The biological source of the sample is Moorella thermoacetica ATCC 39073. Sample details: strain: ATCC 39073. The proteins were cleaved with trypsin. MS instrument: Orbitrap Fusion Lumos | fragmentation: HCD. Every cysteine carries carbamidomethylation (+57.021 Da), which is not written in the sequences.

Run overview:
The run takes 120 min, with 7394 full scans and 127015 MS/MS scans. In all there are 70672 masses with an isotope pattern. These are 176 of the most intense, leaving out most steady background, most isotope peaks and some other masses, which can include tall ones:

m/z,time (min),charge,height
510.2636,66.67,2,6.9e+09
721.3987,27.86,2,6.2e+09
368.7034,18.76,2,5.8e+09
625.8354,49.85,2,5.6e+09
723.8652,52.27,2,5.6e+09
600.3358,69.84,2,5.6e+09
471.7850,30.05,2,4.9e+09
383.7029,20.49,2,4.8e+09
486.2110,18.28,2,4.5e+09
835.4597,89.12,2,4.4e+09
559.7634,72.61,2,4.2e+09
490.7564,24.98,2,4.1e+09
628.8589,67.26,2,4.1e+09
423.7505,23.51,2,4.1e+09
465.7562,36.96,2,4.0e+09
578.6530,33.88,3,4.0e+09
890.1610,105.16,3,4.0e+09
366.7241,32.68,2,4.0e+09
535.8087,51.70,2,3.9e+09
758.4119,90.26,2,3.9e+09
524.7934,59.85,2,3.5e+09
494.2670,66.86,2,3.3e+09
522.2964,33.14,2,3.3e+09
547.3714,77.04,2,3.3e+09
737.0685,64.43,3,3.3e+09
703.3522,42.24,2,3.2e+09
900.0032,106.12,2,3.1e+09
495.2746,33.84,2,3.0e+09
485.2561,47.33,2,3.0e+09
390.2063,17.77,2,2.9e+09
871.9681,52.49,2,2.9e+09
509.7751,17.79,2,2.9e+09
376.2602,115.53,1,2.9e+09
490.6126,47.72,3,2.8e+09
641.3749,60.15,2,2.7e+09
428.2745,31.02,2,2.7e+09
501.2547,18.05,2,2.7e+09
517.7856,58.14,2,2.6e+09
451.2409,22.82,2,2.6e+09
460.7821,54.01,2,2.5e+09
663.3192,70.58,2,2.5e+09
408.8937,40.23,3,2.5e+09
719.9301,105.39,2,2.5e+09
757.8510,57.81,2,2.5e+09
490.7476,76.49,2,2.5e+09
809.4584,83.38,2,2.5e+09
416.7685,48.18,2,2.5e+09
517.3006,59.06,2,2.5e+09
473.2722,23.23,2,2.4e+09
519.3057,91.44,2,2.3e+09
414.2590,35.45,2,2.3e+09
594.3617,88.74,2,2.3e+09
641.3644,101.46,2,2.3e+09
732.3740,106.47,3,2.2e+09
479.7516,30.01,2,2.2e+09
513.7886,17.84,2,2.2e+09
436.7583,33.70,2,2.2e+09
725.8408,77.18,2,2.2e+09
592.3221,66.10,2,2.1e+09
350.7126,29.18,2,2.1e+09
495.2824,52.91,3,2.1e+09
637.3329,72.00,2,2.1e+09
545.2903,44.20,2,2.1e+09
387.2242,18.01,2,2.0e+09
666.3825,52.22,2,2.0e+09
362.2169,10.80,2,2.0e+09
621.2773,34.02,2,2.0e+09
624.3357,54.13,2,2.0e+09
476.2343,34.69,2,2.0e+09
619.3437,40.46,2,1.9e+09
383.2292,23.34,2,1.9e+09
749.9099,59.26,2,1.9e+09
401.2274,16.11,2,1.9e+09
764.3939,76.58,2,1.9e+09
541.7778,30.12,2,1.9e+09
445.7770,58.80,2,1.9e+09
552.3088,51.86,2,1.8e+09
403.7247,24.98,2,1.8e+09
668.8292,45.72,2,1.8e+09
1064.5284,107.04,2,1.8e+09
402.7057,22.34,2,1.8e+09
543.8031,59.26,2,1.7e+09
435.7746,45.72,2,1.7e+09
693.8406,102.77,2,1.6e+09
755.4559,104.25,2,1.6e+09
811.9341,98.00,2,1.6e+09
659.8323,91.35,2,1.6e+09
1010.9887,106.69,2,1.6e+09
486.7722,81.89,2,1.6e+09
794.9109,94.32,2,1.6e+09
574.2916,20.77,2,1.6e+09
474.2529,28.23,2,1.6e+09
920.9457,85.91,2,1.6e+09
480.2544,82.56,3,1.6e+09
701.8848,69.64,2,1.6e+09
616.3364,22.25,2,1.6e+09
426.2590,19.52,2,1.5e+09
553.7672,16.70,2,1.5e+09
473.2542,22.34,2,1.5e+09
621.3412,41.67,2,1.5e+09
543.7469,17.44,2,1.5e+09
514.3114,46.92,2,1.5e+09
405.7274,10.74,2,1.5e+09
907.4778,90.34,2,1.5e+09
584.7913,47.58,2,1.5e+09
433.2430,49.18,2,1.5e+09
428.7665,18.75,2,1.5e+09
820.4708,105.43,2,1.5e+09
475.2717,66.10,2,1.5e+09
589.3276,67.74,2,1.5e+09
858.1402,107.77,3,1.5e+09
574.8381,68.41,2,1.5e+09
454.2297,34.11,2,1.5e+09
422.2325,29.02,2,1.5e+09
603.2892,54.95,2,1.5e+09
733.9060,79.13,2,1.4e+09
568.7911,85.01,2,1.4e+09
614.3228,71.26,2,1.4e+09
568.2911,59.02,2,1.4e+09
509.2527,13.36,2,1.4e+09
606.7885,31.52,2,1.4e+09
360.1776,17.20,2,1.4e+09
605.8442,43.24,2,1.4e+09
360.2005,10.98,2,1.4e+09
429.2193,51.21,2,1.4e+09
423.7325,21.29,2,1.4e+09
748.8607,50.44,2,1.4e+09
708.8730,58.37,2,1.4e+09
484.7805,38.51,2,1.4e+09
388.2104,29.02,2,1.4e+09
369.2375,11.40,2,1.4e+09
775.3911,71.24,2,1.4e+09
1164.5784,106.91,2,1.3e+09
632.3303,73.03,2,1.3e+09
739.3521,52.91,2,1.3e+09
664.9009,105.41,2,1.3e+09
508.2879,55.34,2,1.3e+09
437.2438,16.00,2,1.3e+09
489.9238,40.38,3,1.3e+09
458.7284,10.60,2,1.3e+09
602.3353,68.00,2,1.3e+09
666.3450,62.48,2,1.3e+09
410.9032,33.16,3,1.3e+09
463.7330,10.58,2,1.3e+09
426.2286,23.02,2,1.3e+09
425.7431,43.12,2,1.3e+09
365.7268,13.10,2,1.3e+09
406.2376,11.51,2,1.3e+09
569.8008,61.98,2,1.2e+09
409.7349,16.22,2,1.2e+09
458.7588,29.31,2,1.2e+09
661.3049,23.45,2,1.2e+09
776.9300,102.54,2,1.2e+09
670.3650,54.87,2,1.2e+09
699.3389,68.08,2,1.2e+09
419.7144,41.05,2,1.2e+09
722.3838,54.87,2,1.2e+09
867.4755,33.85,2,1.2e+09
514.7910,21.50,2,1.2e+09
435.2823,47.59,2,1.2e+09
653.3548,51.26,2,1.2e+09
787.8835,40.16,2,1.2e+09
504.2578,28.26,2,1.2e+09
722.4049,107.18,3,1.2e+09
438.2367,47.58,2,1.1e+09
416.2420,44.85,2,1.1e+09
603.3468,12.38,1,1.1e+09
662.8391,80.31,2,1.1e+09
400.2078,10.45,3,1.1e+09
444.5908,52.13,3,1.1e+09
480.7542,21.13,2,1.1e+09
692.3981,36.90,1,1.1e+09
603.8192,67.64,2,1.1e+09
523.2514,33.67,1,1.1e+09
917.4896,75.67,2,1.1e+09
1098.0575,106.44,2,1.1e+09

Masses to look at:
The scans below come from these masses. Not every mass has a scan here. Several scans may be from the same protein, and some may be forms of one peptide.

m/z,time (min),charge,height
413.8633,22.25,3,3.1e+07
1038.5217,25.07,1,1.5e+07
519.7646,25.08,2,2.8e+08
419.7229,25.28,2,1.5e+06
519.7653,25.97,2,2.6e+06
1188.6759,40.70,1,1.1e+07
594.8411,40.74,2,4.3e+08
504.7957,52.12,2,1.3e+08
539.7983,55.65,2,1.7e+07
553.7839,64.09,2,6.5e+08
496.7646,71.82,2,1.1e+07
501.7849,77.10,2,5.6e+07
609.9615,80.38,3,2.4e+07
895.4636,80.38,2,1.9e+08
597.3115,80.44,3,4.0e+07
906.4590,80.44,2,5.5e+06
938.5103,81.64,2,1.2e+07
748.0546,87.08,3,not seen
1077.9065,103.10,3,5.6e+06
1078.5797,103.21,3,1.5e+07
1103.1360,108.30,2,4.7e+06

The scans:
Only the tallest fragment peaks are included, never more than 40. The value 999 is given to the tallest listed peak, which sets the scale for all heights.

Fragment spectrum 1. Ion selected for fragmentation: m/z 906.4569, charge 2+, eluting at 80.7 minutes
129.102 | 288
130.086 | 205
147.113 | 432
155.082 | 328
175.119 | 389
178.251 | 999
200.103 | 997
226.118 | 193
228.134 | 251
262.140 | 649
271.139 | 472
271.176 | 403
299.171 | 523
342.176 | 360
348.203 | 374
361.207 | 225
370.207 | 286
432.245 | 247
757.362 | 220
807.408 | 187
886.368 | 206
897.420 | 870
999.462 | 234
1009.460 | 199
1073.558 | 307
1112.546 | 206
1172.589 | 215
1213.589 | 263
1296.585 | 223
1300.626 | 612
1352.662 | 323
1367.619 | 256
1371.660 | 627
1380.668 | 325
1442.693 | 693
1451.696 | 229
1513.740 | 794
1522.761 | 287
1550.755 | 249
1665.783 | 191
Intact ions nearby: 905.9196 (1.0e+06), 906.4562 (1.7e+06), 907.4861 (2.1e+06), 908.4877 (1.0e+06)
Leading candidate: GAAVAAASTILSESEAVDK with a sodium ion in place of a proton (+21.982 Da); the site is not settled
Probability: 0.90
Lower-ranked matches: none close
Assigned peaks:
129.10 y1-18
130.09 y1-17
147.11 y1
200.10 b3
262.14 y2
271.18 a4
299.17 b4
361.21 y3
370.21 b5
432.25 y4
757.36 y15^2
886.37 y8
999.46 y9
1112.55 y10
1213.59 y11
1300.63 y12
1352.66 a15
1371.66 y13
1380.67 b15
1442.69 y14
1451.70 b16
1513.74 y15
1522.76 a17
1550.76 b17
1665.78 b18

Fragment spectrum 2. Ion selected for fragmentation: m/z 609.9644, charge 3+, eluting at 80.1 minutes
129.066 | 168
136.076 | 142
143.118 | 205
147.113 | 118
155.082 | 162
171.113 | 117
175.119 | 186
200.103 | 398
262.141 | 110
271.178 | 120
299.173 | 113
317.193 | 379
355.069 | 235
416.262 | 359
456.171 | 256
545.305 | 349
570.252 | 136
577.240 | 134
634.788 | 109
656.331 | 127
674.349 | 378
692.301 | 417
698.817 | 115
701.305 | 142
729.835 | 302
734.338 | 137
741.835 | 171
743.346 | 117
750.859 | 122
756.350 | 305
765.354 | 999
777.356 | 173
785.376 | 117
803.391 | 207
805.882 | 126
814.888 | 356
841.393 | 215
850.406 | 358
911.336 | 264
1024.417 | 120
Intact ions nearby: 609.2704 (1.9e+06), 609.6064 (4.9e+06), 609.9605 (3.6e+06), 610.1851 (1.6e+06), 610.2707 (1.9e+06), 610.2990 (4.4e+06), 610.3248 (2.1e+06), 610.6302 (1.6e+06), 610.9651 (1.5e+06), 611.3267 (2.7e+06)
Leading candidate: no peptide assigned

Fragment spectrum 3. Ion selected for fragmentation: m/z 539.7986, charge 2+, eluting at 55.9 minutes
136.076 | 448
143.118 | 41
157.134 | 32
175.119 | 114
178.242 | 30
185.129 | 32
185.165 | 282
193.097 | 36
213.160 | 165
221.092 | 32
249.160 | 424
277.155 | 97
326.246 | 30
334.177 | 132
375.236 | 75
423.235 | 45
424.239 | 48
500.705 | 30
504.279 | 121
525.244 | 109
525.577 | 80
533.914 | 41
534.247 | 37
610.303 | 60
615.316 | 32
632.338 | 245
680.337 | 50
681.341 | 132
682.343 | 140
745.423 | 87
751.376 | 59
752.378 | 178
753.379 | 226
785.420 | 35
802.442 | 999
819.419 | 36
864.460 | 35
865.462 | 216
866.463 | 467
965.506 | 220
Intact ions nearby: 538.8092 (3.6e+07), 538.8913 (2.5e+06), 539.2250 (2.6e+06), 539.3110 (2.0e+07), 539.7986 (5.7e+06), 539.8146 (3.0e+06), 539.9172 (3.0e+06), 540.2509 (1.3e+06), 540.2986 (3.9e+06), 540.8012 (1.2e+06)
Leading candidate: LYGLQESLR
Probability: 0.99
Lower-ranked matches: none close
Assigned peaks:
136.08 immonium Y
175.12 y1
193.10 int. YG-28
221.09 int. YG
249.16 a2
277.16 b2
334.18 b3
375.24 y3
504.28 y4
615.32 y5-17
632.34 y5
745.42 y6
785.42 y7-17
802.44 y7
965.51 y8

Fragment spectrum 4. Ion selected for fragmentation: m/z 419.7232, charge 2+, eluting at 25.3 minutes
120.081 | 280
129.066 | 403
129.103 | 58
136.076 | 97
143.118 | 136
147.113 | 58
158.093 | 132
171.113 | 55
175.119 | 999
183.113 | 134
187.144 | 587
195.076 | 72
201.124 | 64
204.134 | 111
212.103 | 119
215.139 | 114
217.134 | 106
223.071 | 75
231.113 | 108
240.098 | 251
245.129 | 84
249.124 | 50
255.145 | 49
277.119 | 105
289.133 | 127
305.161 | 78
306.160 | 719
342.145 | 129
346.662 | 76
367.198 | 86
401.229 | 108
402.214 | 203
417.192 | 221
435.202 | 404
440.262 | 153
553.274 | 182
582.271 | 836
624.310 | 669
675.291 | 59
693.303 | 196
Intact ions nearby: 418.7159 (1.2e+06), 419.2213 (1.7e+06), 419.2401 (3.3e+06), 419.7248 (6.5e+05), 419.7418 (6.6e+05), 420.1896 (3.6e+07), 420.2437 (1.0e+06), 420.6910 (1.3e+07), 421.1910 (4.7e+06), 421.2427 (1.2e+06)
Leading candidate: TLAGSYAR
Probability: 0.45
Lower-ranked matches: another sequence or form (confidence 0.55)
Assigned peaks:
136.08 immonium Y
158.09 y1-17
175.12 y1
187.14 a2
215.14 b2
553.27 y5
624.31 y6

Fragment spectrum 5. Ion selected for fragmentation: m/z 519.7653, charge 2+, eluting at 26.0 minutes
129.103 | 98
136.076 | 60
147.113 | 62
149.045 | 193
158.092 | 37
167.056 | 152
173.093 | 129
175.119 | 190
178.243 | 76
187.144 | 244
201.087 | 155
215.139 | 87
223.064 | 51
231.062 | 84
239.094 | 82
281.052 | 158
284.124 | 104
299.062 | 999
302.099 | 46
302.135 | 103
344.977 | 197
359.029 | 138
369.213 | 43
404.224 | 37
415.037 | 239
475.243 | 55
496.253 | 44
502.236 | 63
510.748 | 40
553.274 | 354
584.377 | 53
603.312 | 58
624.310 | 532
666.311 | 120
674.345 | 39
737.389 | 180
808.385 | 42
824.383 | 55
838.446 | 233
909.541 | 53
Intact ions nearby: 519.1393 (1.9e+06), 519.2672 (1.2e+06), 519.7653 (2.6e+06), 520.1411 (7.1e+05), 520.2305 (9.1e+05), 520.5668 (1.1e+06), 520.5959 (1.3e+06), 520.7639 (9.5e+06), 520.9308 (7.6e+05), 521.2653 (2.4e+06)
Leading candidate: AETLAGSYAR
Probability: 0.99
Lower-ranked matches: none close
Assigned peaks:
136.08 immonium Y
158.09 y1-17
173.09 a2
175.12 y1
201.09 b2
284.12 b3-18
302.14 b3
475.24 y9-18^2
496.25 y4
553.27 y5
624.31 y6
737.39 y7
838.45 y8

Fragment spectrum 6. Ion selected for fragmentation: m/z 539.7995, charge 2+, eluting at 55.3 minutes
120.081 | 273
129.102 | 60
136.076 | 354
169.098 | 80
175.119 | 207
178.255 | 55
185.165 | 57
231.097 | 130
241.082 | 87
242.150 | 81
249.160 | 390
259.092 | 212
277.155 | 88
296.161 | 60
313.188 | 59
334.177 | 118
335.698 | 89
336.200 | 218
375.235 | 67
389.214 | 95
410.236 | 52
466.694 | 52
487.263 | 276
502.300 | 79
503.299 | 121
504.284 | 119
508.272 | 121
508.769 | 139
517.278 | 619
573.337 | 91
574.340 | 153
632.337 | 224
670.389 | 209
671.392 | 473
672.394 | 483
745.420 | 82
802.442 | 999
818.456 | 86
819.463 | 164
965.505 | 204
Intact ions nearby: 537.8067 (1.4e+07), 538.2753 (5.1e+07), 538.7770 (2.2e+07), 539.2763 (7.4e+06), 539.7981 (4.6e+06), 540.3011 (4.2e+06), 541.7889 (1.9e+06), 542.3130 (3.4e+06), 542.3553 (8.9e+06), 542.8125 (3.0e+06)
Same precursor as scan 3. Shared peaks include scan 3's b2, b3, y1, y3, y5, y6, y7 and y8.
Leading candidate: LYGLQESLR
Probability: 0.99
Lower-ranked matches: none close
Assigned peaks:
136.08 immonium Y
175.12 y1
249.16 a2
277.16 b2
334.18 b3
375.24 y3
632.34 y5
745.42 y6
802.44 y7
965.51 y8

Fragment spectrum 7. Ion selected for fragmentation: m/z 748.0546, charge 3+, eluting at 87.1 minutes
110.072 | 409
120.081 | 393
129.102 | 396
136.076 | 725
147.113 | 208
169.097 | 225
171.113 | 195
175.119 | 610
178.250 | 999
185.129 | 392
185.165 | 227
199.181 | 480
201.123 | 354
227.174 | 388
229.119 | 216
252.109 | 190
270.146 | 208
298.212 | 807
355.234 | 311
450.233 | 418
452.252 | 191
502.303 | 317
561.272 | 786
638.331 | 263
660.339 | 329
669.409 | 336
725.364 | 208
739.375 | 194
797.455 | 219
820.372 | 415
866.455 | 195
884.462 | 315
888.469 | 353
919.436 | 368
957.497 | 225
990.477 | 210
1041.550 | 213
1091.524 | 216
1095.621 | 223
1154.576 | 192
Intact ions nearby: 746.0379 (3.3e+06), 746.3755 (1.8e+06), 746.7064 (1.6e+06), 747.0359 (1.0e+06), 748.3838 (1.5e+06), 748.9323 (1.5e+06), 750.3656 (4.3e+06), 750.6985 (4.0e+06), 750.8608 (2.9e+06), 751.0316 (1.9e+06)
Leading candidate: LLADEAIASPAVTAVCVPEGMK
Probability: 0.99
Lower-ranked matches: none close
Assigned peaks:
129.10 y1-18
147.11 y1
199.18 a2
227.17 b2
298.21 b3
561.27 y5
660.34 y6
797.46 b8
820.37 y7
866.46 b9-18
884.46 b9
919.44 y8
990.48 y9
1091.52 y10

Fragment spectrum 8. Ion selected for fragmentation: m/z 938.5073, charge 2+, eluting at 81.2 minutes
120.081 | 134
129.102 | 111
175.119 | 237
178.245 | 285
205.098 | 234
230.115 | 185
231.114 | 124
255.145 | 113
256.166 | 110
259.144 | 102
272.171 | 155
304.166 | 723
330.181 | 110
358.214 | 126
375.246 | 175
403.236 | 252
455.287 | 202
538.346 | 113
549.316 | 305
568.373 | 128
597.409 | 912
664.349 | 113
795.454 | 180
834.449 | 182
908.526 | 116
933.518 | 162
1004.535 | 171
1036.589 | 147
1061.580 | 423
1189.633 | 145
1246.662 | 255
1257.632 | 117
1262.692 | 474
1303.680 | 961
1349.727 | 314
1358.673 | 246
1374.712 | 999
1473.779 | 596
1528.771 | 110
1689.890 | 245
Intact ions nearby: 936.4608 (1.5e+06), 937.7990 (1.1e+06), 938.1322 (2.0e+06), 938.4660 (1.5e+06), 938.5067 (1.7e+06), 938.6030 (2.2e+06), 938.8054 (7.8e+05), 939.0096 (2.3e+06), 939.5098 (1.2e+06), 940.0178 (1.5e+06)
Leading candidate: FGVVVAGGQGAVK(ac)DQVFR
Probability: 0.90
Lower-ranked matches: none close
Assigned peaks:
120.08 immonium F
175.12 y1
205.10 b2
256.17 int. GVV
304.17 b3
403.24 b4
549.32 y4
664.35 y5
834.45 y6
933.52 y7
1061.58 y9
1189.63 y10
1246.66 y11
1303.68 y12
1374.71 y13
1473.78 y14

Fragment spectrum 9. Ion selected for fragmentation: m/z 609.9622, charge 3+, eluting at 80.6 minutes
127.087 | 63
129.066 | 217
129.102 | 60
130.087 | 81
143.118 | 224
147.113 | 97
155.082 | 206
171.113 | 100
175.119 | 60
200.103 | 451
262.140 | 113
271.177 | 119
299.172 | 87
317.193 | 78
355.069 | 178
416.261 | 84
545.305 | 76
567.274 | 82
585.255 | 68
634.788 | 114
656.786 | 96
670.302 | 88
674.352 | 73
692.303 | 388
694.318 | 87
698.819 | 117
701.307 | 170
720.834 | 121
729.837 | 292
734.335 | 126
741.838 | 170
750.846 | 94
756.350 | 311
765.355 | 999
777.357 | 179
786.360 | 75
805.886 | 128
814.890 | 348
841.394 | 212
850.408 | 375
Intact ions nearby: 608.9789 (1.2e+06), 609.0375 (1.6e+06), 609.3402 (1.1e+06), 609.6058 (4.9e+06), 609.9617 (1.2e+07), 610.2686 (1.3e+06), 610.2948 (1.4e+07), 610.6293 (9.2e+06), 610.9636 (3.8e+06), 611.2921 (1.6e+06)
Leading candidate: GAAVAAASTILSESEAVDK with a calcium ion in place of two protons (+37.947 Da); the site is not settled
Probability: 0.40
Lower-ranked matches: another sequence or form (confidence 0.60)
Assigned peaks:
129.07 b2
129.10 y1-18
130.09 y1-17
143.12 int. AV-28
147.11 y1
171.11 int. AV
200.10 b3
262.14 y2
271.18 a4
299.17 b4
567.27 y17^3
694.32 y13^2
720.83 y14-18^2
729.84 y14^2
756.35 y15-18^2
765.36 y15^2
805.89 y16-18^2
814.89 y16^2
850.41 y17^2

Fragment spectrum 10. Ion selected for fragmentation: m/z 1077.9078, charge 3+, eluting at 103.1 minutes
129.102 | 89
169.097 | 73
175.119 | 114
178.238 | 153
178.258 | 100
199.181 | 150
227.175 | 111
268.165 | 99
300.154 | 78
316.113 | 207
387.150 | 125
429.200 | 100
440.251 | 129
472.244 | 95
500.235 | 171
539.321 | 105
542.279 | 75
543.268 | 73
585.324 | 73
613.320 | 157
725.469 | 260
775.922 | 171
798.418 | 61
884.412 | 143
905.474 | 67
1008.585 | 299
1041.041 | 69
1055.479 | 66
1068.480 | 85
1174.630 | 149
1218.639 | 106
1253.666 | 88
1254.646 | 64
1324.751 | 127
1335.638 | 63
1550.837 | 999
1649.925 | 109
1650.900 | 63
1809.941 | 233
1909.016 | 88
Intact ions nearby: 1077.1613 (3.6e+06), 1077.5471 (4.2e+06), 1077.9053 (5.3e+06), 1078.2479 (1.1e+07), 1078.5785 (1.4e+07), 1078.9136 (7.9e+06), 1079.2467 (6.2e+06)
Against scan 7, this peptide measures about 989.56 Da heavier. The peaks in common include that scan's b2. Moved by the same mass: that scan's y5 to 1550.84 (y14 here), y7 to 1809.94 (y16 here), y8 to 1909.02 (y17 here).
Leading candidate: LLADEAIASPAVTAVCVPEGMKPADIINPLR
Probability: 0.90
Lower-ranked matches: none close
Assigned peaks:
169.10 int. PA
175.12 y1
199.18 a2
227.18 b2
268.17 int. PAV
300.15 int. LAD
316.11 int. ADE
387.15 int. ADEA
429.20 int. LADE
440.25 int. PAVTA
539.32 int. PAVTAV
542.28 b5
585.32 a6
613.32 b6
725.47 y6
775.92 y14^2
905.47 y16^2
1008.59 y9
1041.04 y19^2
1174.63 y22^2
1253.67 y24^2
1324.75 y12
1550.84 y14
1809.94 y16
1909.02 y17

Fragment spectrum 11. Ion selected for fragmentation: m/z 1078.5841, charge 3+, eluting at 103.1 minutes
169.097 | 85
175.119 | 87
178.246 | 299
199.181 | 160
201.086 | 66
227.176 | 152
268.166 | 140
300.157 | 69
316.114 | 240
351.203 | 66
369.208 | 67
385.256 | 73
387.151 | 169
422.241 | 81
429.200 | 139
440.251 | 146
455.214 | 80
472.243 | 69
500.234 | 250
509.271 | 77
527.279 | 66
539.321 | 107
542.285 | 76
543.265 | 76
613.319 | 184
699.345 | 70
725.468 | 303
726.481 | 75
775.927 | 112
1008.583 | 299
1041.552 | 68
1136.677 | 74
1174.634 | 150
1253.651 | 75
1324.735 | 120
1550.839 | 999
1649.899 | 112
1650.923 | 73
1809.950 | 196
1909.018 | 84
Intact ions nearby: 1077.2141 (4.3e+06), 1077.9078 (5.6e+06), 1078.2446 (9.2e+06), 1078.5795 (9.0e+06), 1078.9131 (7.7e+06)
Leading candidate: LLADEAIASPAVTAVCVPEGMKPADIINPLR via the M+2 peak
Probability: 0.99
Lower-ranked matches: none close
Assigned peaks:
169.10 int. PA
175.12 y1
199.18 a2
201.09 int. EA
227.18 b2
268.17 int. PAV
300.16 int. LAD
316.11 int. ADE
385.26 y3
387.15 int. ADEA
429.20 int. LADE
440.25 int. PAVTA
539.32 int. PAVTAV
542.29 b5
613.32 b6
725.47 y6
775.93 y14^2
1008.58 y9
1136.68 y10
1174.63 y22^2
1253.65 y24^2
1324.74 y12
1550.84 y14
1649.90 y15
1809.95 y16
1909.02 y17

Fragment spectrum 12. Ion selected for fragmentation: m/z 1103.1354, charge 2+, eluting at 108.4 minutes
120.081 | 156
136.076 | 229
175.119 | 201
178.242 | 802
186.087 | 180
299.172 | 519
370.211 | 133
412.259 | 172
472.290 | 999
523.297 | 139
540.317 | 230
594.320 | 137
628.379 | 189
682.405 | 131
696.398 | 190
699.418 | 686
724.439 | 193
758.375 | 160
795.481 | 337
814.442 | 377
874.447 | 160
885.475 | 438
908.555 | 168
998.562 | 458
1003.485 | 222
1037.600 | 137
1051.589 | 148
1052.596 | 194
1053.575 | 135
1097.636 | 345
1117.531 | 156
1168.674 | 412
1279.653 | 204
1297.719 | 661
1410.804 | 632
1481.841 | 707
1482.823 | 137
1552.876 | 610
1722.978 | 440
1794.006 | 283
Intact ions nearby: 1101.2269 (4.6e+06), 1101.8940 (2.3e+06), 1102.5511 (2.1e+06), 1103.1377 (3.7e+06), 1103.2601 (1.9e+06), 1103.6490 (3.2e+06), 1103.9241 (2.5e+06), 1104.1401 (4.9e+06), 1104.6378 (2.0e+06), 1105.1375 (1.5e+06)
Leading candidate: NAILAGLAALEAVLADAGVPVTR
Probability: 0.99
Lower-ranked matches: none close
Assigned peaks:
175.12 y1
186.09 b2
299.17 b3
412.26 b4
472.29 y4
523.30 b6-17
540.32 b6
628.38 y6
699.42 y7
724.44 b8
795.48 b9
814.44 y8
885.48 y9
908.56 b10
998.56 y10
1037.60 b11
1097.64 y11
1168.67 y12
1297.72 y13
1410.80 y14
1481.84 y15
1552.88 y16
1722.98 y18
1794.01 y19

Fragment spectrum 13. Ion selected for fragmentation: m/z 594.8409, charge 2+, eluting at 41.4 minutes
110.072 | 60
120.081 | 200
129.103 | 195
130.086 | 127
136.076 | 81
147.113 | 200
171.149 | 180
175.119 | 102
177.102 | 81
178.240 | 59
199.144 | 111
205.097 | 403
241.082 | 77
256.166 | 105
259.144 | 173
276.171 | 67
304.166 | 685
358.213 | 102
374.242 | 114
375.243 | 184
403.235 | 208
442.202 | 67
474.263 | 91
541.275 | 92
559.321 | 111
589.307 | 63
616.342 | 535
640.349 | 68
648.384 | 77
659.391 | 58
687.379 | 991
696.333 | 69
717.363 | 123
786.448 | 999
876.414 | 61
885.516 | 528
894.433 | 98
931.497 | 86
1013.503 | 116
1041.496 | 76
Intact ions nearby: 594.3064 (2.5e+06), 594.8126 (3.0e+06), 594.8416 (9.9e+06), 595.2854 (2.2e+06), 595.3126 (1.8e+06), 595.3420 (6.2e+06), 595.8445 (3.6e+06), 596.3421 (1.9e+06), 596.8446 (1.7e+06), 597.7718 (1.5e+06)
Relative to scan 8, the neutral mass is about 687.33 Da lighter. The peaks in common include that scan's b2, b3 and b4. Shifted by that mass: scan 8's y6 to 147.11 (y1 here), y9 to 374.24 (y4 here), y11 to 559.32 (y6 here), y12 to 616.34 (y7 here), y14 to 786.45 (y9 here).
Leading candidate: FGVVVAGGQGAVK
Probability: 0.99
Lower-ranked matches: none close
Assigned peaks:
120.08 immonium F
129.10 y1-18
130.09 y1-17
147.11 y1
171.15 int. VV-28
177.10 a2
199.14 int. VV
205.10 b2
256.17 int. GVV
276.17 a3
304.17 b3
374.24 y4
403.24 b4
559.32 y6
616.34 y7
659.39 a8
687.38 b8
786.45 y9
885.52 y10

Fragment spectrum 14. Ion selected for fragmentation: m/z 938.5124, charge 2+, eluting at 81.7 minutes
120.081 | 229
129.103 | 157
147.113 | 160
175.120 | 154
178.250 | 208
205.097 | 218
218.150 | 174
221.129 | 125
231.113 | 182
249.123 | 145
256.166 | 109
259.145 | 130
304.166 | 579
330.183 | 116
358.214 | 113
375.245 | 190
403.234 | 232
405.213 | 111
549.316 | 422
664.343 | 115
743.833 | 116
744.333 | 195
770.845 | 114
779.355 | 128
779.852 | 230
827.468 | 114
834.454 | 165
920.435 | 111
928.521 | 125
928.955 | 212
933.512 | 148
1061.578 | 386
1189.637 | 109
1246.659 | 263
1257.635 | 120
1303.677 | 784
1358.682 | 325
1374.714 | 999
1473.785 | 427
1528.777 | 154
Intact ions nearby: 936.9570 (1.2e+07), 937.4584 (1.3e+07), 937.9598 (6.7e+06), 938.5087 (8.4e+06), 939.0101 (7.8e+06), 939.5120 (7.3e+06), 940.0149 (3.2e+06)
Same precursor as scan 8. Shared peaks include scan 8's y6, y7, y9, y10, y11, y12, y13 and y14.
Leading candidate: FGVVVAGGQGAVK(ac)DQVFR
Probability: 0.90
Lower-ranked matches: none close
Assigned peaks:
120.08 immonium F
175.12 y1
205.10 b2
256.17 int. GVV
304.17 b3
403.23 b4
549.32 y4
664.34 y5
834.45 y6
933.51 y7
1061.58 y9
1189.64 y10
1246.66 y11
1303.68 y12
1374.71 y13
1473.79 y14

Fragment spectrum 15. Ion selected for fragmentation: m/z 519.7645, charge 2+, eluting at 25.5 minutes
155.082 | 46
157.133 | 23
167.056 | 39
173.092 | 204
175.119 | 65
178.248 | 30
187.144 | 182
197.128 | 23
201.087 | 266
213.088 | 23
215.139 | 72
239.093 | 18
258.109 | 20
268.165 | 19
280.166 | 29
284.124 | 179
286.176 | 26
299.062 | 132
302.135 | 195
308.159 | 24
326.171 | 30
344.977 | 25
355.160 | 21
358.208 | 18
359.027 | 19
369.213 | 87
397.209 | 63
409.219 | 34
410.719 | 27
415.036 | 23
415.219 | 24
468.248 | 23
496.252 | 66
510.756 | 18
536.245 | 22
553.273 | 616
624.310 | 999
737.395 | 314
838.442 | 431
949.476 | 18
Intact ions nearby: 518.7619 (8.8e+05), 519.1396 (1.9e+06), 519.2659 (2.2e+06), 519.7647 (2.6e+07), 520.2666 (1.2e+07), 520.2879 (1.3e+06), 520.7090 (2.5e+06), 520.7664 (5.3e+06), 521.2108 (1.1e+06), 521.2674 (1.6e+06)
Same precursor as scan 5 and at about the same time. The peaks in common include scan 5's b2, b3, y1, y4, y5, y6, y7 and y8.
Leading candidate: AETLAGSYAR
Probability: 0.99
Lower-ranked matches: none close
Assigned peaks:
173.09 a2
175.12 y1
187.14 int. TL-28
197.13 int. TL-18
201.09 b2
215.14 int. TL
268.17 int. TLA-18
284.12 b3-18
286.18 int. TLA
302.14 b3
397.21 b4-18
409.22 y3
410.72 y8-18^2
415.22 b4
468.25 b5-18
496.25 y4
510.76 parent-18^2
536.25 y5-17
553.27 y5
624.31 y6
737.40 y7
838.44 y8
949.48 y9-18

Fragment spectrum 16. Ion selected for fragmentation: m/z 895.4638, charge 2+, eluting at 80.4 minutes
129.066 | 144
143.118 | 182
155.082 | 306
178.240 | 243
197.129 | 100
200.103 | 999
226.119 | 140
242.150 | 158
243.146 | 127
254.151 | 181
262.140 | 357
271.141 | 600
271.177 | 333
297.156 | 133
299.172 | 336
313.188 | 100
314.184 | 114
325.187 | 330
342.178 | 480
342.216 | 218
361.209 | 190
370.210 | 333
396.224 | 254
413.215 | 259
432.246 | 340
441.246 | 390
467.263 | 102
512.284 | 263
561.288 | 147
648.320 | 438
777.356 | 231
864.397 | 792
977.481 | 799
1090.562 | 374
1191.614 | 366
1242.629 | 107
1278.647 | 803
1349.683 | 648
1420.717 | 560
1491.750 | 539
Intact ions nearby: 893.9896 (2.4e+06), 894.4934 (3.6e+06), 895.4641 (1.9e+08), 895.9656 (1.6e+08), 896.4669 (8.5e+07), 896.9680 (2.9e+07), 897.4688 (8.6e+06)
Against scan 1, the neutral mass is about 21.99 Da lighter. Shared peaks include scan 1's b3, b4, b5, y2, y3 and y4. Shifted by that mass: scan 1's y8 to 864.40, y9 to 977.48, y10 to 1090.56, y11 to 1191.61, y12 to 1278.65.
Leading candidate: GAAVAAASTILSESEAVDK
Probability: 0.99
Lower-ranked matches: none close
Assigned peaks:
129.07 b2
200.10 b3
242.15 int. AAV
262.14 y2
271.18 a4
299.17 b4
313.19 int. AAVA
342.22 a5
361.21 y3
370.21 b5
432.25 y4
441.25 b6
512.28 b7
561.29 y5
648.32 y6
777.36 y7
864.40 y8
977.48 y9
1090.56 y10
1191.61 y11
1278.65 y12
1349.68 y13
1420.72 y14
1491.75 y15

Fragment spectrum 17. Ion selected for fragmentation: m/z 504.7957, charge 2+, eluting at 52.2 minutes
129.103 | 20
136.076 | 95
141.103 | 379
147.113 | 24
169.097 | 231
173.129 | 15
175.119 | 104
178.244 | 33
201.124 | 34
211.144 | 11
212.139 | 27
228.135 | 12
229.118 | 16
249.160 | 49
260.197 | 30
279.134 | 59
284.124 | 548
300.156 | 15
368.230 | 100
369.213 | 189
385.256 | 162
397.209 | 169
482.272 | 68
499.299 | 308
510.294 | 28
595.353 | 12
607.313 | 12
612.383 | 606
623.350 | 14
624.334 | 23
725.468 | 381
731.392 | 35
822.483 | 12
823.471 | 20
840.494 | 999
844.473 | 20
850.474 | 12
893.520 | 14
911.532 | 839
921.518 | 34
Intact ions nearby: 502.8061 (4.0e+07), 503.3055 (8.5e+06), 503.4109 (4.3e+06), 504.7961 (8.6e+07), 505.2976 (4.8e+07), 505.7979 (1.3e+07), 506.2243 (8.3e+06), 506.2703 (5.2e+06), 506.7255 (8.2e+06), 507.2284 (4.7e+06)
Leading candidate: PADIINPLR
Probability: 0.99
Lower-ranked matches: none close
Assigned peaks:
141.10 a2
169.10 b2
175.12 y1
201.12 int. DI-28
211.14 int. PL
228.14 int. IN
229.12 int. DI
284.12 b3
300.16 int. ADI
368.23 y3-17
369.21 a4
385.26 y3
397.21 b4
482.27 y4-17
499.30 y4
510.29 b5
595.35 y5-17
607.31 b6-17
612.38 y5
624.33 b6
725.47 y6
822.48 y7-18
823.47 y7-17
840.49 y7
893.52 y8-18
911.53 y8

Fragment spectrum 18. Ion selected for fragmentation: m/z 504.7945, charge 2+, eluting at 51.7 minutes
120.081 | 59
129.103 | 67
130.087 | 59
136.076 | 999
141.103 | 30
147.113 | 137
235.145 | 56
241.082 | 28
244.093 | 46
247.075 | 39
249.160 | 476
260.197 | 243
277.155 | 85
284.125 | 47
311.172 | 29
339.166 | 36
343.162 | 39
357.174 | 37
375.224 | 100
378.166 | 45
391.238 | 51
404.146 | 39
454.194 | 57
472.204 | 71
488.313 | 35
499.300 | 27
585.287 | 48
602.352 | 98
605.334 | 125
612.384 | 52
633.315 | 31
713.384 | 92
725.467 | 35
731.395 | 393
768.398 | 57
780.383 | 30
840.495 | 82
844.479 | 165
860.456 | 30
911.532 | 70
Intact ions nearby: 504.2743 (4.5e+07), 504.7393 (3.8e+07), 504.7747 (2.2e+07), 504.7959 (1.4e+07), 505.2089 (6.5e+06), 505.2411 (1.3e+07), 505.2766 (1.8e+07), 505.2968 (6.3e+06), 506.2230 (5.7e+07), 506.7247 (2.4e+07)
The same precursor as scan 17 and at about the same time. Shared peaks include that scan's b3, y4, y5, y6, y7 and y8.
Leading candidate: PADIINPLR
Probability: 0.90
Lower-ranked matches: none close
Assigned peaks:
141.10 a2
284.13 b3
499.30 y4
612.38 y5
725.47 y6
840.50 y7
911.53 y8

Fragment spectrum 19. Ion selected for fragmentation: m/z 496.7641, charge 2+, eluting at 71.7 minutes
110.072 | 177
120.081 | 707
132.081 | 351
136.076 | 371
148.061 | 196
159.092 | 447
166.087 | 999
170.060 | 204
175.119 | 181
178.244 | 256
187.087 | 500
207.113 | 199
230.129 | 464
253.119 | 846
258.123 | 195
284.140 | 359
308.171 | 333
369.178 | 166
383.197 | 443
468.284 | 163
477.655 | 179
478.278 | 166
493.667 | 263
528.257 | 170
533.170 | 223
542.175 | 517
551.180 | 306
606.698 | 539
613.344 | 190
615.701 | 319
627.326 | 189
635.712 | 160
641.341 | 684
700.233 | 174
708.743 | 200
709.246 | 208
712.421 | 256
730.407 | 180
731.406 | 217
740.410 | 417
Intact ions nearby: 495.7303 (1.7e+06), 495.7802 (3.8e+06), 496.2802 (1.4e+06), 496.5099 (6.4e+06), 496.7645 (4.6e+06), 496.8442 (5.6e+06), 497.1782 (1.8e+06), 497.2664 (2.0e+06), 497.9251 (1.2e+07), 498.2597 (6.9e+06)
Leading candidate: IGHLGYVSF
Probability: 0.99
Lower-ranked matches: none close
Assigned peaks:
110.07 immonium H
120.08 immonium F
136.08 immonium Y
166.09 y1
253.12 y2
308.17 b3
478.28 b5
613.34 a6
641.34 b6
740.41 b7

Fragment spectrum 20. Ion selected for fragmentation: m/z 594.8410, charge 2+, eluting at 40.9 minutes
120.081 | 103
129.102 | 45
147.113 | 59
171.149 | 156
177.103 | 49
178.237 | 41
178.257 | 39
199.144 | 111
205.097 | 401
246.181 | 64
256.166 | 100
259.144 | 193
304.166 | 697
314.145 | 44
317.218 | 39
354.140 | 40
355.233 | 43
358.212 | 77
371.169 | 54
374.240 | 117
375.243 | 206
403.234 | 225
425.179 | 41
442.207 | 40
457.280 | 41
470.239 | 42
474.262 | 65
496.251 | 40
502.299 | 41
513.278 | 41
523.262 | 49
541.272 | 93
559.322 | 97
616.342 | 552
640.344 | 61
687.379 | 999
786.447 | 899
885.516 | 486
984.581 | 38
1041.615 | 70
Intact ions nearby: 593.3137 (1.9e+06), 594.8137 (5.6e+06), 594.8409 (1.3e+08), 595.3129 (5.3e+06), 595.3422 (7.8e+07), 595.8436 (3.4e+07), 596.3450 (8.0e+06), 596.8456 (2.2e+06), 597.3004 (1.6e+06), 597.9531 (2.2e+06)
The same precursor as scan 13 and at about the same time. Shared peaks include that scan's b4, b8, y1, y4, y6, y7, y9 and y10.
Leading candidate: FGVVVAGGQGAVK
Probability: 0.99
Lower-ranked matches: none close
Assigned peaks:
120.08 immonium F
129.10 y1-18
147.11 y1
171.15 int. VV-28
177.10 a2
199.14 int. VV
205.10 b2
246.18 y2
256.17 int. GVV
304.17 b3
314.15 int. AGGQ
317.22 y3
355.23 int. GVVV
374.24 y4
403.23 b4
502.30 b5
559.32 y6
616.34 y7
687.38 b8
786.45 y9
885.52 y10
984.58 y11
1041.62 y12

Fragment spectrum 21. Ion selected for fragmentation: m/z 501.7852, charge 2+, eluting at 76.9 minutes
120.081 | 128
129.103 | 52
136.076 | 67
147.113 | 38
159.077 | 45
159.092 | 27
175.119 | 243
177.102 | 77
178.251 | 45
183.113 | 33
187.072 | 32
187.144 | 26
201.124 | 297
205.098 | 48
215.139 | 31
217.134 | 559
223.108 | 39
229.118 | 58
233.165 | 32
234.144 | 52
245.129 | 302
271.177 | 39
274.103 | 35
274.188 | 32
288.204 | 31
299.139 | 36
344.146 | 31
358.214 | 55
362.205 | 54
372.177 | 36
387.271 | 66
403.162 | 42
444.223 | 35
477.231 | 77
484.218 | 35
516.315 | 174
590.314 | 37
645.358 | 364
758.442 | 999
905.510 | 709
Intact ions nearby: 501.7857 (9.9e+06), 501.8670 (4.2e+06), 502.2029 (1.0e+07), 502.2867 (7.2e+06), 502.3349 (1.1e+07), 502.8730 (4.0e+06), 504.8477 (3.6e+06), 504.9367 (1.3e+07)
Leading candidate: no reliable match

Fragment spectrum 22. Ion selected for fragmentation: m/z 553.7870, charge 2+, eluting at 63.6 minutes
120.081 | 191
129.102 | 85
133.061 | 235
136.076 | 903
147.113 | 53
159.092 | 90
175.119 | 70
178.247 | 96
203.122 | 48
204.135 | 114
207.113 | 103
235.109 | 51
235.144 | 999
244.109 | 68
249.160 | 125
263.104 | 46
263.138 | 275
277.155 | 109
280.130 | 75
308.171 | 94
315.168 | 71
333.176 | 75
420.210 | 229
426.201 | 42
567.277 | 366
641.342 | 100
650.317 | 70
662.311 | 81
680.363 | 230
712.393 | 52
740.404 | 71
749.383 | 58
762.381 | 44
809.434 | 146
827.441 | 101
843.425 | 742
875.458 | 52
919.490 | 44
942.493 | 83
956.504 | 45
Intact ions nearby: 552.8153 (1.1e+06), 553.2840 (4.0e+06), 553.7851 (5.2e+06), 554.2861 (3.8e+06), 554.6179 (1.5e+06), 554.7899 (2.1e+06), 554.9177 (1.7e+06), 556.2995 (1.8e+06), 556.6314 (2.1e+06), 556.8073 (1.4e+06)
Compared with scan 19, the neutral mass is about 114.05 Da heavier. Shared peaks include that scan's b3, b6 and b7. Shifted by that mass: scan 19's y1 to 280.13 (y2 here).
Leading candidate: IGHLGYVSFN
Probability: 0.95
Lower-ranked matches: none close
Assigned peaks:
120.08 immonium F
133.06 y1
136.08 immonium Y
263.10 y2-17
280.13 y2
308.17 b3
641.34 b6
740.40 b7
809.43 b8-18
827.44 b8
956.50 b9-18
Probably co-isolated: YVYLFSEGK/2 at m/z 553.28, with y1 147.11, y2 204.14, b2 263.14, y3 333.18, y4 420.21, b3 426.20, y5 567.28, y6 680.36, y7 843.43, y8 942.49

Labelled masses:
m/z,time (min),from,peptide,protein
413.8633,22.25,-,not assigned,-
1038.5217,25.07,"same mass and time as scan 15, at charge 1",AETLAGSYAR,Tritium exchange subunit (Q2RMI0)
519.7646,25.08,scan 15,AETLAGSYAR,Tritium exchange subunit (Q2RMI0)
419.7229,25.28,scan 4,TLAGSYAR (only a guess),"Tritium exchange subunit (Q2RMI0), if the peptide is right"
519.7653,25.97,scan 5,AETLAGSYAR,Tritium exchange subunit (Q2RMI0)
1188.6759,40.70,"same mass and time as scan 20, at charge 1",FGVVVAGGQGAVK,Tritium exchange subunit (Q2RMI0)
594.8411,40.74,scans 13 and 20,FGVVVAGGQGAVK,Tritium exchange subunit (Q2RMI0)
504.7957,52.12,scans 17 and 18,PADIINPLR,Tritium exchange subunit (Q2RMI0)
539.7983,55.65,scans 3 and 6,LYGLQESLR,Tritium exchange subunit (Q2RMI0)
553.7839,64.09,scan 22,IGHLGYVSFN,Tritium exchange subunit (Q2RMI0)
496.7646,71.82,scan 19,IGHLGYVSF,Tritium exchange subunit (Q2RMI0)
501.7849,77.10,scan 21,not assigned,-
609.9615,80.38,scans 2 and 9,GAAVAAASTILSESEAVDK with a calcium ion in place of two protons (+37.947 Da); the site is not settled (only a guess),"Tritium exchange subunit (Q2RMI0), if the peptide is right"
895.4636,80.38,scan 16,GAAVAAASTILSESEAVDK,Tritium exchange subunit (Q2RMI0)
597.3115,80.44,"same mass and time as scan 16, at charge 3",GAAVAAASTILSESEAVDK,Tritium exchange subunit (Q2RMI0)
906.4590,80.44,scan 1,GAAVAAASTILSESEAVDK with a sodium ion in place of a proton (+21.982 Da); the site is not settled,Tritium exchange subunit (Q2RMI0)
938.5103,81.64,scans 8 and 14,FGVVVAGGQGAVK(ac)DQVFR,Tritium exchange subunit (Q2RMI0)
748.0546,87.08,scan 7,LLADEAIASPAVTAVCVPEGMK,Tritium exchange subunit (Q2RMI0)
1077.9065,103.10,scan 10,LLADEAIASPAVTAVCVPEGMKPADIINPLR,Tritium exchange subunit (Q2RMI0)
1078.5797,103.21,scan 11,LLADEAIASPAVTAVCVPEGMKPADIINPLR via the M+2 peak,Tritium exchange subunit (Q2RMI0)
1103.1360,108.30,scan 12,NAILAGLAALEAVLADAGVPVTR,Tritium exchange subunit (Q2RMI0)

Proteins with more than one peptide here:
- Scans 1, 3, 5, 6, 7, 8, 10, 11, 12, 13, 14, 15, 16, 17, 18, 19, 20 and 22: 11 peptides of Tritium exchange subunit (Moth_0019, Q2RMI0). These scans cover residues 247-255, 259-268, 287-317 and 320-388 of its 388 residues. Scans 4 and 9 may belong here too.